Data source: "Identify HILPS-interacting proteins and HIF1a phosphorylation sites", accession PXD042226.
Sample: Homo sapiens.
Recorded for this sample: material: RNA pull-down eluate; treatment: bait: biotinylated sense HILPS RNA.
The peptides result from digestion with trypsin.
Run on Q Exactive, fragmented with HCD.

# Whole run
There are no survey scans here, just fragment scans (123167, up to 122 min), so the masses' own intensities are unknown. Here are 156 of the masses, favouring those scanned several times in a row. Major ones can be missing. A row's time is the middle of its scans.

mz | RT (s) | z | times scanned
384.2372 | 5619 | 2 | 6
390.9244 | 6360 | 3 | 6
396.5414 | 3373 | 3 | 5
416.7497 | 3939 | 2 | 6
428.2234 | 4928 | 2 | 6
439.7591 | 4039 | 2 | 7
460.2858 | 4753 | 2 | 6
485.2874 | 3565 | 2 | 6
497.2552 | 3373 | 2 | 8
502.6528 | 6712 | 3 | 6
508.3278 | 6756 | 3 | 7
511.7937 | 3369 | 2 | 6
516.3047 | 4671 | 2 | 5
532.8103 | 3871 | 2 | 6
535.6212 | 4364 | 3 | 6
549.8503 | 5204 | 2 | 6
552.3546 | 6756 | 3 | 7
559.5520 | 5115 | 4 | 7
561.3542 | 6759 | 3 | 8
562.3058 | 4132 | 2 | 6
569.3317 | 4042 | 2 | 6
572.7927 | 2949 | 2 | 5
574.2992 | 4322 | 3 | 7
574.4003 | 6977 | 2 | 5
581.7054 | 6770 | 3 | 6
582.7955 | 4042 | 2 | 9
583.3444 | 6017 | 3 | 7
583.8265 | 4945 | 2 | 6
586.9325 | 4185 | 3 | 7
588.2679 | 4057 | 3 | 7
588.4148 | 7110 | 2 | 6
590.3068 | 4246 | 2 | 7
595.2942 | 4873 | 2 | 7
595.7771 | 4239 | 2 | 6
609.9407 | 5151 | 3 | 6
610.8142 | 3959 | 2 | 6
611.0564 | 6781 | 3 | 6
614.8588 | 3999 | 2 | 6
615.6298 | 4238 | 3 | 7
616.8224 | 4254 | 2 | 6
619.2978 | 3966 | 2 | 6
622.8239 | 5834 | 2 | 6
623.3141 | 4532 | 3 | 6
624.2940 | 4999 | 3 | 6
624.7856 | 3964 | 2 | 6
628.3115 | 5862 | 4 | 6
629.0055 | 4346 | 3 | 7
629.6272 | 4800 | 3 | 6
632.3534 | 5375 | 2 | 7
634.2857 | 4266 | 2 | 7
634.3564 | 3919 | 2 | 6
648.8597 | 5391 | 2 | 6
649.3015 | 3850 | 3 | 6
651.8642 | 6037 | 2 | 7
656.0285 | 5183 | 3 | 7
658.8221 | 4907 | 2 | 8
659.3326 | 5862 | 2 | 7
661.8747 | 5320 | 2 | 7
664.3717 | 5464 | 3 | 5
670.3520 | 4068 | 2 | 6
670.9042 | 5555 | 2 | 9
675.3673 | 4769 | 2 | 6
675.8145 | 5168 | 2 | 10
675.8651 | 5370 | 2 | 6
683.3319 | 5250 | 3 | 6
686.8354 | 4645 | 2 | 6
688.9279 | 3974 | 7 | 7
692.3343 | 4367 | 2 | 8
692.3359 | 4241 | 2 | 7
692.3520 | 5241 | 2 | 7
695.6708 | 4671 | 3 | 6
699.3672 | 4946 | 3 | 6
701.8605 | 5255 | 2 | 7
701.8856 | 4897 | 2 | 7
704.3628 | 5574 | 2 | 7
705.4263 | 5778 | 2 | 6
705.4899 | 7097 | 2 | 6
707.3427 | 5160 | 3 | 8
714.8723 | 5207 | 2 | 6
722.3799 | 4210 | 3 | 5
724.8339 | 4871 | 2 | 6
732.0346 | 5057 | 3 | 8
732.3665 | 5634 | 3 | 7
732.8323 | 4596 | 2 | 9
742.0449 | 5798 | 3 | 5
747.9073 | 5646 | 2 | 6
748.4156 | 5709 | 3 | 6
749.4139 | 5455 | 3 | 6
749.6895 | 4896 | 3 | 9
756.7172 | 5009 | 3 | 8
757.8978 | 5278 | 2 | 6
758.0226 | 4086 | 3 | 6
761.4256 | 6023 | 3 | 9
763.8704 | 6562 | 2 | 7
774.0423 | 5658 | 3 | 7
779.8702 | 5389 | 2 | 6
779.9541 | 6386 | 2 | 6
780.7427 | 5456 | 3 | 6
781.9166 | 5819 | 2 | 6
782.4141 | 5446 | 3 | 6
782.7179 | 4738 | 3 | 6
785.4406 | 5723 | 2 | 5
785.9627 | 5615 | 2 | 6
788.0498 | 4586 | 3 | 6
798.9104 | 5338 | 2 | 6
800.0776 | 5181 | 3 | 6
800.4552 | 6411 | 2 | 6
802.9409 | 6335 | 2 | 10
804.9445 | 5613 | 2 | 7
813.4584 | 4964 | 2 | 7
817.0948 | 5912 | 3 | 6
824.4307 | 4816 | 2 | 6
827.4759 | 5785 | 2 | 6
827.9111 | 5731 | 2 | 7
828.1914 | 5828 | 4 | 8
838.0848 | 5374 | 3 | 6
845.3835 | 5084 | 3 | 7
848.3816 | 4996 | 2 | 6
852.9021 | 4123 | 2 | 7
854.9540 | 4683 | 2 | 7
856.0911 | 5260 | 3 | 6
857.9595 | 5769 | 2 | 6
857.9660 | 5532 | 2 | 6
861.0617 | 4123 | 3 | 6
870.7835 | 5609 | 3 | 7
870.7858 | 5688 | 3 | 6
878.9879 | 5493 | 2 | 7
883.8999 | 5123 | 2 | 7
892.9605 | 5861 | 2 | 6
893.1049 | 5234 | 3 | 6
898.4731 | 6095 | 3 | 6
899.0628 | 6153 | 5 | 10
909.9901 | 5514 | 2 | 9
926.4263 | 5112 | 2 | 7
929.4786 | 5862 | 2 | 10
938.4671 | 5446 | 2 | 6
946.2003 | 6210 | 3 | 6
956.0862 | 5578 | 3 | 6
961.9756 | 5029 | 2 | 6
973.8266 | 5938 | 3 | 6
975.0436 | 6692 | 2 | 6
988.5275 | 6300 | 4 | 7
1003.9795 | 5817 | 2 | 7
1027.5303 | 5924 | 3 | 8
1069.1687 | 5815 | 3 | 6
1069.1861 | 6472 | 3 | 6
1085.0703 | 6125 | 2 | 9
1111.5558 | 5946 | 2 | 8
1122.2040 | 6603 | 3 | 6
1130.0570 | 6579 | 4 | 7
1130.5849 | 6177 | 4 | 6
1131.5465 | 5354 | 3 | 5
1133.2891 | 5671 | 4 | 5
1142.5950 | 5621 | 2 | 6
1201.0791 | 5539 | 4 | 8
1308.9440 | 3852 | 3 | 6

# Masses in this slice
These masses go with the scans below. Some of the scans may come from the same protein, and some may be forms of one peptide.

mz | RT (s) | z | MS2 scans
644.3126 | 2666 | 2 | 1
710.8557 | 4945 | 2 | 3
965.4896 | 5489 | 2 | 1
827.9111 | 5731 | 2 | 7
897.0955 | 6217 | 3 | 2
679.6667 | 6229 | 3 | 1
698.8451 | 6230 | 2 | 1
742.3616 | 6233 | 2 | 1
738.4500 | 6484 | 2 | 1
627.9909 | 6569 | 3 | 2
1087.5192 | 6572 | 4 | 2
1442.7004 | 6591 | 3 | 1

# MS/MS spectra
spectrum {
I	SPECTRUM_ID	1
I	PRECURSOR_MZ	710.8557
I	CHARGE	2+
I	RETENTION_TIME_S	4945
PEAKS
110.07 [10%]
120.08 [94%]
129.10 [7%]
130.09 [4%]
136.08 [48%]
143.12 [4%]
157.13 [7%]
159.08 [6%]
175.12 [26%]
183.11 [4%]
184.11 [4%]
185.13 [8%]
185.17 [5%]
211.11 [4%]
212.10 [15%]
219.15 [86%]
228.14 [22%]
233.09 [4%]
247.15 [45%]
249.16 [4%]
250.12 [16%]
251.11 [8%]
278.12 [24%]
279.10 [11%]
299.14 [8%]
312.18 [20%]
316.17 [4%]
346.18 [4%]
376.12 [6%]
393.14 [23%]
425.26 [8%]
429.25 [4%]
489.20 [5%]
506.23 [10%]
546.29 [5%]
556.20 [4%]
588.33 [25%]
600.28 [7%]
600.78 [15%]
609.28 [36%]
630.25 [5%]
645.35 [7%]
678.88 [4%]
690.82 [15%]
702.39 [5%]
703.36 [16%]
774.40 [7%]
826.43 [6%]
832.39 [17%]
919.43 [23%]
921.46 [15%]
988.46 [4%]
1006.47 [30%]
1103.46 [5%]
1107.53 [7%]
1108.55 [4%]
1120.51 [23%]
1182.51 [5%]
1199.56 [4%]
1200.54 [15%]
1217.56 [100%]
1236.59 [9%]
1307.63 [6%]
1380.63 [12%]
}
Annotated peaks: 175.12 y1 | 546.29 y4 | 645.35 y5 | 774.40 y6 | 921.46 y7 | 1107.53 y8 | 1236.59 y9 | 1307.63 y10 | 185.13 b2 | 157.13 a2 | 120.08 imm(F)
Best candidate: IAEE(+57.02)FEVELER
Match confidence: 0.70

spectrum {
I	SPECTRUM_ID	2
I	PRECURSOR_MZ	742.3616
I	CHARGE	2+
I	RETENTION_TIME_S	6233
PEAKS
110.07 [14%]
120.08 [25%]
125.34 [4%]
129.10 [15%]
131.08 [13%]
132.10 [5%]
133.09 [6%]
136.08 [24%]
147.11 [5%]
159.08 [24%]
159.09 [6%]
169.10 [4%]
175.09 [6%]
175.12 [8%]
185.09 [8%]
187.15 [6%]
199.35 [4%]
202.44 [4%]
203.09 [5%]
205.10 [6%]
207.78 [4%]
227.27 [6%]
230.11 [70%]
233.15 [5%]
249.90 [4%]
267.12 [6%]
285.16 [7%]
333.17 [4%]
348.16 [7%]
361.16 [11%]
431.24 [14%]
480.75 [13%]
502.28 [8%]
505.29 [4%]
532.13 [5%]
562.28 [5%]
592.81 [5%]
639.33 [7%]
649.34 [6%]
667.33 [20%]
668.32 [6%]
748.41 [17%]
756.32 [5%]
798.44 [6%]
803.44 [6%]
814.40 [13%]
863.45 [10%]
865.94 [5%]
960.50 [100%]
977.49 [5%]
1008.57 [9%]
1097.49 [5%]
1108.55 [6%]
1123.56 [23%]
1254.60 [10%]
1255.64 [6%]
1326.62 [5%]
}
Annotated peaks: 147.11 y1 | 431.24 y3 | 502.28 y4 | 649.34 y5 | 748.41 y6 | 863.45 y7 | 960.50 y8 | 480.75 y8 2+ | 1123.56 y9 | 562.28 y9 2+ | 1254.60 y10 | 159.08 b2 | 230.11 b3 | 361.16 b4 | 129.10 y1-H2O | 131.08 a2 | 175.09 internal AM-CO | 203.09 internal AM | 110.07 imm(H) | 120.08 imm(F) | 136.08 imm(Y)
Best candidate: SAAMYPDVFAHFK
Match confidence: 0.99

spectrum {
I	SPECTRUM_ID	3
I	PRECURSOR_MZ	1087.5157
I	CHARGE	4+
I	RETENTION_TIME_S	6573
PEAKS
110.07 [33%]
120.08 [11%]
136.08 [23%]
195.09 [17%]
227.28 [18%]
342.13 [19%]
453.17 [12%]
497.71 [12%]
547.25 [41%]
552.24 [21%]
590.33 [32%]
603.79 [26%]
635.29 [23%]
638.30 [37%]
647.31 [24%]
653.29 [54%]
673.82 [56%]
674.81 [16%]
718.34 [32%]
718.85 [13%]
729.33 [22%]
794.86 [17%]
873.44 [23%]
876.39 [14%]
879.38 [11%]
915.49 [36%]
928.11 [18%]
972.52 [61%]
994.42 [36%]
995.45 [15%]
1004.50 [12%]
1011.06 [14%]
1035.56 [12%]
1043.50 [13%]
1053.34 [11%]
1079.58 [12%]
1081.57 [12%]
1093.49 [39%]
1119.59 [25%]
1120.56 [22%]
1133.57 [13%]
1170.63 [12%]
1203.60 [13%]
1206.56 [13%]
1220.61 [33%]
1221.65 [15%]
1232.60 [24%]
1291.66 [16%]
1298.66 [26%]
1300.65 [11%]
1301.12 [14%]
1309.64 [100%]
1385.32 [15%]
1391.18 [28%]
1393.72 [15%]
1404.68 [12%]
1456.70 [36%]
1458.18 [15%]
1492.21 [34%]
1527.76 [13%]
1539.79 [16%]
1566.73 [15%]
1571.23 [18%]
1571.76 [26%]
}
Annotated peaks: 590.33 y5 | 915.49 y8 | 972.52 y9 | 1119.59 y10 | 1220.61 y11 | 1291.66 y12 | 1539.79 y14 | 1203.60 y21 2+ | 1309.64 y23 2+ | 873.44 y23 3+ | 1391.18 y24 2+ | 1456.70 y25 2+ | 1492.21 y26 2+ | 1527.76 y27 2+ | 1571.23 y28 2+ | 195.09 b2 | 453.17 b4 | 552.24 b5 | 653.29 b6 | 879.38 b8 | 994.42 b9 | 497.71 b9 2+ | 1093.49 b10 | 547.25 b10 2+ | 1206.56 b11 | 603.79 b11 2+ | 647.31 b12 2+ | 718.34 b14 2+ | 1566.73 b15 | 1300.65 y23-H2O 2+ | 1301.12 y23-NH3 2+ | 635.29 b6-H2O | 638.30 b12-H2O 2+ | 673.82 b13-H2O 2+ | 342.13 internal PED | 110.07 imm(H) | 120.08 imm(F) | 136.08 imm(Y)
Best candidate: HGEEVTPEDVLSAAMYPDVFAHFKDFTATFGPLDSLNTR, carrying a sodium ion in place of a proton (+21.982 Da) at an undetermined site
Match confidence: 0.90

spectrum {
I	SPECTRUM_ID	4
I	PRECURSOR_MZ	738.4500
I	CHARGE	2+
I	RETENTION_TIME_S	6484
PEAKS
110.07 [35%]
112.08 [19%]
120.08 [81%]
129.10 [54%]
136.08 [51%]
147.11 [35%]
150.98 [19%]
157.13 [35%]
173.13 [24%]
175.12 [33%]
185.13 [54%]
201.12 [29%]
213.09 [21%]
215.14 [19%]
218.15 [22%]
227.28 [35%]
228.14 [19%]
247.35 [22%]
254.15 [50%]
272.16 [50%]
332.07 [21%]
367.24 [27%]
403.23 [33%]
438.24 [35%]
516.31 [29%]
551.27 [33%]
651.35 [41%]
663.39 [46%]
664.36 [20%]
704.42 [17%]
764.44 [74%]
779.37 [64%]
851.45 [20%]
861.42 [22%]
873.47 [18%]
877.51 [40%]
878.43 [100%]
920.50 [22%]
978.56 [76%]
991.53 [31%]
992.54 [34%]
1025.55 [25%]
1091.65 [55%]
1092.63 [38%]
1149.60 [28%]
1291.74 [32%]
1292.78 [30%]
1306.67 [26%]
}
Annotated peaks: 147.11 y1 | 438.24 y3 | 651.35 y5 | 764.44 y6 | 877.51 y7 | 978.56 y8 | 1091.65 y9 | 1291.74 y11 | 185.13 b2 | 272.16 b3 | 129.10 y1-H2O | 254.15 b3-H2O | 367.24 b4-H2O | 157.13 a2 | 136.08 imm(Y)
Best candidate: ALSLLTLLNVYQK
Match confidence: 0.99

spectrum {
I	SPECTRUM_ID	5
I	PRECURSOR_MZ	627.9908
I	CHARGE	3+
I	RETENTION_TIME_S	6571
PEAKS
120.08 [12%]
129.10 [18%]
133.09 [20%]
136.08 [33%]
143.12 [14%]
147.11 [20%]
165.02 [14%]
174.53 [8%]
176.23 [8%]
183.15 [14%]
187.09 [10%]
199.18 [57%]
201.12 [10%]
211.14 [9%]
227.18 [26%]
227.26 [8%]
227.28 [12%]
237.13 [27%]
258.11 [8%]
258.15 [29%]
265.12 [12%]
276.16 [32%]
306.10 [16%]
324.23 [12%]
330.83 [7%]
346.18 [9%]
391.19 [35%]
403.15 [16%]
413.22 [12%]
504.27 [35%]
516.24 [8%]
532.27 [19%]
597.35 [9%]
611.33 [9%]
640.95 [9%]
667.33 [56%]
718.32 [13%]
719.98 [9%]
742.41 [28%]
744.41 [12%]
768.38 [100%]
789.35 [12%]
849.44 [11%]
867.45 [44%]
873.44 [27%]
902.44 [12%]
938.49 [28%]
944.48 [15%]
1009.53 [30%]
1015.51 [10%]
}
Annotated peaks: 147.11 y1 | 391.19 y3 | 504.27 y4 | 667.33 y5 | 867.45 y7 | 938.49 y8 | 346.18 b3 | 944.48 b9 | 129.10 y1-H2O | 187.09 y3-H2O 2+ | 849.44 y7-H2O | 136.08 imm(Y)
Best candidate: M(+15.99)VVAQQLASALSYLEN(+0.98)K
Match confidence: 0.70

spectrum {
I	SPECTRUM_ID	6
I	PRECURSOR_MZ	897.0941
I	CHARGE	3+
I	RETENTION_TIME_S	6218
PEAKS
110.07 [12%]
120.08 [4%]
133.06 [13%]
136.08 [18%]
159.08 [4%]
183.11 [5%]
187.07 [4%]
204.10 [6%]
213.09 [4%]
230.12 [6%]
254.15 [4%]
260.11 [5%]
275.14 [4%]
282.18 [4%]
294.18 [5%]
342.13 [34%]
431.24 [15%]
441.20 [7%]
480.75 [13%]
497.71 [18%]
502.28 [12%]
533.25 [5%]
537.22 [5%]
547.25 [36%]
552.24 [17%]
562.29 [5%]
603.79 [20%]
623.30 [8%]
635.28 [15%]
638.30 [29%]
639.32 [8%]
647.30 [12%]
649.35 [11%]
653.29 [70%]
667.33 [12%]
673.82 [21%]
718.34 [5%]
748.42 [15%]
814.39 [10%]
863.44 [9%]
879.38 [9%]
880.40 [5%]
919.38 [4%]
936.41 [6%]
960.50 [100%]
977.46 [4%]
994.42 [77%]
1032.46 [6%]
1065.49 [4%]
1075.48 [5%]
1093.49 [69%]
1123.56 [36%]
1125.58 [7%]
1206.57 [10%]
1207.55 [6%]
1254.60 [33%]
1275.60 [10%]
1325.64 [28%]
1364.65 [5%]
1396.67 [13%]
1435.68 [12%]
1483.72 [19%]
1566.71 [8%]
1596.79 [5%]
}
Compared with scan 2, this peptide measures about 1205.55 Da heavier. Shared peaks include that scan's y5, y6, y7, y8, y8 2+, y9, y9 2+ and y10. Shifted by that mass: scan 2's b2 to 1364.65 (b13 here), b3 to 1435.68 (b14 here), b4 to 1566.71 (b15 here).
Annotated peaks: 294.18 y2 | 431.24 y3 | 502.28 y4 | 649.35 y5 | 748.42 y6 | 863.44 y7 | 960.50 y8 | 480.75 y8 2+ | 1123.56 y9 | 562.29 y9 2+ | 1254.60 y10 | 1325.64 y11 | 1396.67 y12 | 1483.72 y13 | 1596.79 y14 | 552.24 b5 | 653.29 b6 | 879.38 b8 | 994.42 b9 | 497.71 b9 2+ | 1093.49 b10 | 547.25 b10 2+ | 1206.57 b11 | 603.79 b11 2+ | 647.30 b12 2+ | 1364.65 b13 | 1435.68 b14 | 718.34 b14 2+ | 1566.71 b15 | 635.28 b6-H2O | 1075.48 b10-H2O | 1275.60 b12-H2O | 638.30 b12-H2O 2+ | 673.82 b13-H2O 2+ | 1065.49 a10 | 159.08 internal SA | 187.07 internal GE | 213.09 internal PD | 230.12 internal SAA | 342.13 internal PED | 441.20 internal PEDV | 667.33 internal PDVFAH | 110.07 imm(H) | 120.08 imm(F) | 136.08 imm(Y)
Best candidate: HGEEVTPEDVLSAAMYPDVFAHFK
Match confidence: 0.99

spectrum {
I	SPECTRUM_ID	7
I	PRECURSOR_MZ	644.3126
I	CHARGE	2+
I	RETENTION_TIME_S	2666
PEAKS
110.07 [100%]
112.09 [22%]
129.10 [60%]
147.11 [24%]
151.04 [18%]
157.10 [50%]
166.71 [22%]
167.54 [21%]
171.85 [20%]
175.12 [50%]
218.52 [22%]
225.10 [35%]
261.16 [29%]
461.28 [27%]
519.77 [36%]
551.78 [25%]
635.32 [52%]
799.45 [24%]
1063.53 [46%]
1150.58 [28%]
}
Annotated peaks: 147.11 y1 | 261.16 y2 | 461.28 y4 | 1063.53 y10 | 1150.58 y11 | 225.10 b2 | 129.10 y1-H2O | 635.32 p-H2O 2+ | 110.07 imm(H)
Best candidate: HSDASLTDTVNK
Match confidence: 0.85

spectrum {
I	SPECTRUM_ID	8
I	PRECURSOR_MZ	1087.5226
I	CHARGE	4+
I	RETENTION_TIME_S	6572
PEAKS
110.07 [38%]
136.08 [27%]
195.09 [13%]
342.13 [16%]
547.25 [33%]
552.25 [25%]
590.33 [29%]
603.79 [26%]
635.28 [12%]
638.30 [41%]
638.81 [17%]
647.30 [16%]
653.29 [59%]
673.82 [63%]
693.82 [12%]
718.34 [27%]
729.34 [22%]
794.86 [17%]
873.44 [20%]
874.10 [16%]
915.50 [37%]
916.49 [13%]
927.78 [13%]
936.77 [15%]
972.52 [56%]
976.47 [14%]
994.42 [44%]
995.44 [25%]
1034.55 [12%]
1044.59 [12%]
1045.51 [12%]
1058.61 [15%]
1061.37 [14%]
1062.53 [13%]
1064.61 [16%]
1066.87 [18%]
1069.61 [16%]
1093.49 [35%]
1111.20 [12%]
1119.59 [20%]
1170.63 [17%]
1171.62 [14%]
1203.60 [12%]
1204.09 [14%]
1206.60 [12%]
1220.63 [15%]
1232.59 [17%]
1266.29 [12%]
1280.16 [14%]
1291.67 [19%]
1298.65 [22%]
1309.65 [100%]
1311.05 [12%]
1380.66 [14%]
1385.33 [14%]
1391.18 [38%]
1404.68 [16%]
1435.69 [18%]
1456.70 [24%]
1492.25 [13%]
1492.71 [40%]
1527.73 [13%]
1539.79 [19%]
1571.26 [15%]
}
The same precursor as scan 3 and at about the same time. Shared peaks include scan 3's y14, y21 2+, y23 2+, y23 3+, y24 2+, y25 2+, y27 2+ and y28 2+.
Annotated peaks: 590.33 y5 | 915.50 y8 | 972.52 y9 | 1119.59 y10 | 1220.63 y11 | 1291.67 y12 | 1539.79 y14 | 1203.60 y21 2+ | 1309.65 y23 2+ | 873.44 y23 3+ | 1391.18 y24 2+ | 927.78 y24 3+ | 1456.70 y25 2+ | 1527.73 y27 2+ | 1571.26 y28 2+ | 195.09 b2 | 552.25 b5 | 653.29 b6 | 994.42 b9 | 1093.49 b10 | 547.25 b10 2+ | 603.79 b11 2+ | 647.30 b12 2+ | 1435.69 b14 | 718.34 b14 2+ | 936.77 b25 3+ | 635.28 b6-H2O | 638.30 b12-H2O 2+ | 673.82 b13-H2O 2+ | 342.13 internal PED | 110.07 imm(H) | 136.08 imm(Y)
Best candidate: HGEEVTPEDVLSAAMYPDVFAHFKDFTATFGPLDSLNTR + a sodium ion in place of a proton (+21.982 Da) (site open)
Match confidence: 0.90

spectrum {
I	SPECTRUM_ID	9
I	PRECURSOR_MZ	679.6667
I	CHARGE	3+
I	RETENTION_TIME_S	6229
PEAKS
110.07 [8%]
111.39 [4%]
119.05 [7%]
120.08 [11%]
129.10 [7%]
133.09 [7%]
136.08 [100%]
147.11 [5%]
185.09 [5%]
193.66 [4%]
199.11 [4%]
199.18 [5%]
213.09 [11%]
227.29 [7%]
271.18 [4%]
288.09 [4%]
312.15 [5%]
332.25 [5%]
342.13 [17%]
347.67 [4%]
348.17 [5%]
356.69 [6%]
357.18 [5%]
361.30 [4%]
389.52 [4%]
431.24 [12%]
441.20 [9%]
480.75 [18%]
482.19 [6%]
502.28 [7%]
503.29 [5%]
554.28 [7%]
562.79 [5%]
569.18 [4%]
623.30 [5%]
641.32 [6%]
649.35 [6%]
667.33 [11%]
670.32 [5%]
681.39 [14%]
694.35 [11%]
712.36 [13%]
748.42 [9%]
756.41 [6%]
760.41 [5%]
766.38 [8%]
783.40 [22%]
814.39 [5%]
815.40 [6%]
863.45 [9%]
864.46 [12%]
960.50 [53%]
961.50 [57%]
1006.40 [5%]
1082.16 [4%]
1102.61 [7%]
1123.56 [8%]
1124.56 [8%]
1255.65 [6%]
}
Relative to scan 2, the neutral mass is about 553.27 Da heavier. Recurring here: that scan's y3, y4, y5, y6, y7, y8, y8 2+ and y9. Moved by the same mass: that scan's b2 to 712.36 (b7 here), b3 to 783.40 (b8 here).
Annotated peaks: 147.11 y1 | 431.24 y3 | 502.28 y4 | 649.35 y5 | 748.42 y6 | 863.45 y7 | 960.50 y8 | 480.75 y8 2+ | 1123.56 y9 | 342.13 b3 | 441.20 b4 | 554.28 b5 | 641.32 b6 | 712.36 b7 | 783.40 b8 | 129.10 y1-H2O | 694.35 b7-H2O | 199.11 a2 | 185.09 internal PD-CO | 213.09 internal PD | 312.15 internal PDV | 667.33 internal PDVFAH | 110.07 imm(H) | 120.08 imm(F) | 136.08 imm(Y) | 961.50 y8 isotope | 1124.56 y9 isotope
Best candidate: PEDVLSAAMYPDVFAHFK
Match confidence: 0.99

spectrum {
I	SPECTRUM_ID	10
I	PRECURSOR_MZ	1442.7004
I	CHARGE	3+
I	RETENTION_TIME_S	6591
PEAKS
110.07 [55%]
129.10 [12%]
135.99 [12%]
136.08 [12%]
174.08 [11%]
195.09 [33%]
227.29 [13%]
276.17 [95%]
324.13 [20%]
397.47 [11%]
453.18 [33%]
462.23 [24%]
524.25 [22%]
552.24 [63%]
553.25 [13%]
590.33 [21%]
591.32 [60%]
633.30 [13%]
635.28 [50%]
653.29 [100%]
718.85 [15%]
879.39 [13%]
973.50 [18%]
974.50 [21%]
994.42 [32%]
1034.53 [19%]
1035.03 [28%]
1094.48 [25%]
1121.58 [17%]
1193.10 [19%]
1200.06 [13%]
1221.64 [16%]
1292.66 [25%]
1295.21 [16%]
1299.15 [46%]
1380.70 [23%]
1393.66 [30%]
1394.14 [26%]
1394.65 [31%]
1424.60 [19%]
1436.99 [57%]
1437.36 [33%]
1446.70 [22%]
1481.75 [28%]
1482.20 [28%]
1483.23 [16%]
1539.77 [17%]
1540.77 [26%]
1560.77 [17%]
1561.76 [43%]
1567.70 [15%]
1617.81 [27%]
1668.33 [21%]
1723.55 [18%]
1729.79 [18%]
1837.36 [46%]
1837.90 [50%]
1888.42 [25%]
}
Against scan 3, this peptide measures about 20.95 Da lighter. Recurring here: scan 3's b2, b4, b5, b6, b8 and b9. Shifted by that mass, divided by the ion's charge: that scan's y21 2+ to 1193.10, y23 2+ to 1299.15, y24 2+ to 1380.70, y28 2+ to 1560.77.
Annotated peaks: 276.17 y2 | 591.32 y5 | 973.50 y9 | 1221.64 y11 | 1292.66 y12 | 1540.77 y14 | 1034.53 y18 2+ | 1193.10 y21 2+ | 1299.15 y23 2+ | 1380.70 y24 2+ | 1560.77 y28 2+ | 1837.36 y33 2+ | 195.09 b2 | 324.13 b3 | 453.18 b4 | 552.24 b5 | 653.29 b6 | 879.39 b8 | 994.42 b9 | 1729.79 b16 | 1094.48 b20 2+ | 1393.66 b25 2+ | 635.28 b6-H2O | 524.25 a5 | 1436.99 p-NH3 3+ | 110.07 imm(H) | 136.08 imm(Y) | 974.50 y9 isotope | 1035.03 y18 2+ isotope
Best candidate: HGEEVTPEDVLSAAMYPDVFAHFKDFTATFGPLDSLN(+0.98)TR
Match confidence: 0.85

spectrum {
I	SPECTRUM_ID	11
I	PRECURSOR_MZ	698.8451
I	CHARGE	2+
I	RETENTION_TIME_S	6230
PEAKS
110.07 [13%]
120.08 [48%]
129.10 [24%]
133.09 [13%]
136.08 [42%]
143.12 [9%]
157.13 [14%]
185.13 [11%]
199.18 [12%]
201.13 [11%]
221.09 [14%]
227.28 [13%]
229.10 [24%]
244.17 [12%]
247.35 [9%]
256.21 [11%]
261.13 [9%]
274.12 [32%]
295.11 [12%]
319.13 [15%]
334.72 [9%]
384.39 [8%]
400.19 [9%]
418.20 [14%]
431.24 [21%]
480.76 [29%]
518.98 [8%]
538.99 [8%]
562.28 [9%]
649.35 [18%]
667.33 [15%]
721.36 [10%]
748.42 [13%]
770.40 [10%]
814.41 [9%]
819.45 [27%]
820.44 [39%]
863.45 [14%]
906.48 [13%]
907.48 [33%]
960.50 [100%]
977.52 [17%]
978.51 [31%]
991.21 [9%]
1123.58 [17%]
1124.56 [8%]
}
Relative to scan 2, the neutral mass is about 87.03 Da lighter. Shared peaks include that scan's y3, y5, y6, y7, y8, y8 2+, y9 and y9 2+. Shifted by that mass: scan 2's b4 to 274.12 (b3 here).
Annotated peaks: 431.24 y3 | 649.35 y5 | 748.42 y6 | 863.45 y7 | 960.50 y8 | 480.76 y8 2+ | 1123.58 y9 | 562.28 y9 2+ | 274.12 b3 | 129.10 y1-H2O | 261.13 internal YP | 667.33 internal PDVFAH | 110.07 imm(H) | 120.08 imm(F) | 136.08 imm(Y)
Best candidate: AAMYPDVFAHFK
Match confidence: 0.99

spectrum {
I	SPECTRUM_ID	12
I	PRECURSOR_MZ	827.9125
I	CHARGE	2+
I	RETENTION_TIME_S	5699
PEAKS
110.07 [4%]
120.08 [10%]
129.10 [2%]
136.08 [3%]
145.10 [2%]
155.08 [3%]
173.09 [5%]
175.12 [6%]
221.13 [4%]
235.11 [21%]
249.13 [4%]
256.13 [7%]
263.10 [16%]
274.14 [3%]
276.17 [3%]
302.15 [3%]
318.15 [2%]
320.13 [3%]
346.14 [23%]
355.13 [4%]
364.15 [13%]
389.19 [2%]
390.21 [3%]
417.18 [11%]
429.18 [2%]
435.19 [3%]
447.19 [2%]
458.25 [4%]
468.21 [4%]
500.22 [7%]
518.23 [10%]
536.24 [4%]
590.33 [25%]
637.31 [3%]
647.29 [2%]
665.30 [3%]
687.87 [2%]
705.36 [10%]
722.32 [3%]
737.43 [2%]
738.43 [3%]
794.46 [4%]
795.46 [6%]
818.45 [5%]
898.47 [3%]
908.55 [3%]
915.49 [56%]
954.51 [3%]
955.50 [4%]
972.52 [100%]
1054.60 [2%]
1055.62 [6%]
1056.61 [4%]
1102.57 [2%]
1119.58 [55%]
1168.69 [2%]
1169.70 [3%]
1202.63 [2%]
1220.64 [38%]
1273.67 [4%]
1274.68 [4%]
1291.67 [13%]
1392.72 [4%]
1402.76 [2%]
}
Compared with scan 3, the neutral mass is about 2692.22 Da lighter. The peaks in common include that scan's y5, y8, y9, y10, y11 and y12.
Annotated peaks: 175.12 y1 | 276.17 y2 | 390.21 y3 | 590.33 y5 | 705.36 y6 | 915.49 y8 | 458.25 y8 2+ | 972.52 y9 | 1119.58 y10 | 1220.64 y11 | 1291.67 y12 | 1392.72 y13 | 263.10 b2 | 364.15 b3 | 435.19 b4 | 536.24 b5 | 898.47 y8-NH3 | 1102.57 y10-NH3 | 1202.63 y11-H2O | 1273.67 y12-H2O | 687.87 y13-H2O 2+ | 346.14 b3-H2O | 417.18 b4-H2O | 518.23 b5-H2O | 665.30 b6-H2O | 722.32 b7-H2O | 235.11 a2 | 145.10 internal TA-CO | 155.08 internal GP | 173.09 internal TA | 221.13 internal FT-CO | 249.13 internal FT | 302.15 internal FGP | 120.08 imm(F) | 1274.68 y12-H2O isotope
Best candidate: DFTATFGPLDSLNTR
Match confidence: 0.99

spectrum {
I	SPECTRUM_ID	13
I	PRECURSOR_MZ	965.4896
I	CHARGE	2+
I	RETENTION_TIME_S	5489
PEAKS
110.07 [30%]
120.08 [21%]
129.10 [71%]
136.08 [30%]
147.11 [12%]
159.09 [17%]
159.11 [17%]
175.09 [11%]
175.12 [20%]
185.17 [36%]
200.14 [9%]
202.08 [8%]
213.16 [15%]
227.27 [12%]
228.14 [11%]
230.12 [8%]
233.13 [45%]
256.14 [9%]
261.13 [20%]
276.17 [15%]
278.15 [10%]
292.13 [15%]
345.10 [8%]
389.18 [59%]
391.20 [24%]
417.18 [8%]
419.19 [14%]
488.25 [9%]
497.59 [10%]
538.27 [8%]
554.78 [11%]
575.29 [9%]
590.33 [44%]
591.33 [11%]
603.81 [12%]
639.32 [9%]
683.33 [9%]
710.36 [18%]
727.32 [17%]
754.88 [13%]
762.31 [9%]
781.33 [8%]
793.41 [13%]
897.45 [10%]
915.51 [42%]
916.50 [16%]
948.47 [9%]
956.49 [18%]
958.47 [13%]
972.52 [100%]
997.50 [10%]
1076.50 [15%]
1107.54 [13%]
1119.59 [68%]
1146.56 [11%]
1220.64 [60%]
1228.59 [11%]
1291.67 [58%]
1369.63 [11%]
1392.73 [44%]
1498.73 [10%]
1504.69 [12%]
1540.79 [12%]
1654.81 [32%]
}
Against scan 12, this peptide measures about 275.15 Da heavier. Recurring here: that scan's y1, y5, y8, y9, y10, y11, y12 and y13. Shifted by that mass: scan 12's b2 to 538.27 (b4 here), b3 to 639.32 (b5 here), b4 to 710.36 (b6 here).
Annotated peaks: 175.12 y1 | 590.33 y5 | 915.51 y8 | 972.52 y9 | 1119.59 y10 | 1220.64 y11 | 1291.67 y12 | 1392.73 y13 | 276.17 b2 | 391.20 b3 | 538.27 b4 | 639.32 b5 | 710.36 b6 | 958.47 b8 | 1540.79 b14 | 1654.81 b15 | 793.41 b7-H2O | 997.50 b9-H2O | 956.49 p-H2O 2+ | 200.14 internal LN-CO | 228.14 internal LN | 120.08 imm(F)
Best candidate: FKDFTATFGPLDSLNTR
Match confidence: 0.95

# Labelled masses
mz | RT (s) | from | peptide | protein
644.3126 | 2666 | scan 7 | HSDASLTDTVNK | TASOR
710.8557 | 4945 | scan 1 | IAEE(+57.02)FEVELER (uncertain) | PC, if the peptide is right
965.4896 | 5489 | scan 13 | FKDFTATFGPLDSLNTR | PC
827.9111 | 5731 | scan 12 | DFTATFGPLDSLNTR | PC
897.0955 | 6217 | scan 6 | HGEEVTPEDVLSAAMYPDVFAHFK | PC
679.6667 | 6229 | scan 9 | PEDVLSAAMYPDVFAHFK | PC
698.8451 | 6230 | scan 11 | AAMYPDVFAHFK | PC
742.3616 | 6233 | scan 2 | SAAMYPDVFAHFK | PC
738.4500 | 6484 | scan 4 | ALSLLTLLNVYQK | TASOR
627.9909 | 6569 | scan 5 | M(+15.99)VVAQQLASALSYLEN(+0.98)K (uncertain) | TYK2, if the peptide is right
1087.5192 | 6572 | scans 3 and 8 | HGEEVTPEDVLSAAMYPDVFAHFKDFTATFGPLDSLNTR with a sodium ion in place of a proton (+21.982 Da) (unlocalised) | PC
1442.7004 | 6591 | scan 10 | HGEEVTPEDVLSAAMYPDVFAHFKDFTATFGPLDSLN(+0.98)TR | PC

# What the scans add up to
- Scans 2, 3, 6, 8, 9, 10, 11, 12 and 13: 7 peptides of Pyruvate carboxylase, mitochondrial (PC, P11498). These scans cover residues 998-1036 of its 1178 residues. Scan 1 may belong here too.
- Scans 4 and 7: 2 peptides of Protein TASOR (TASOR, Q9UK61). These scans cover residues 784-795 and 1385-1397 of its 1670 residues.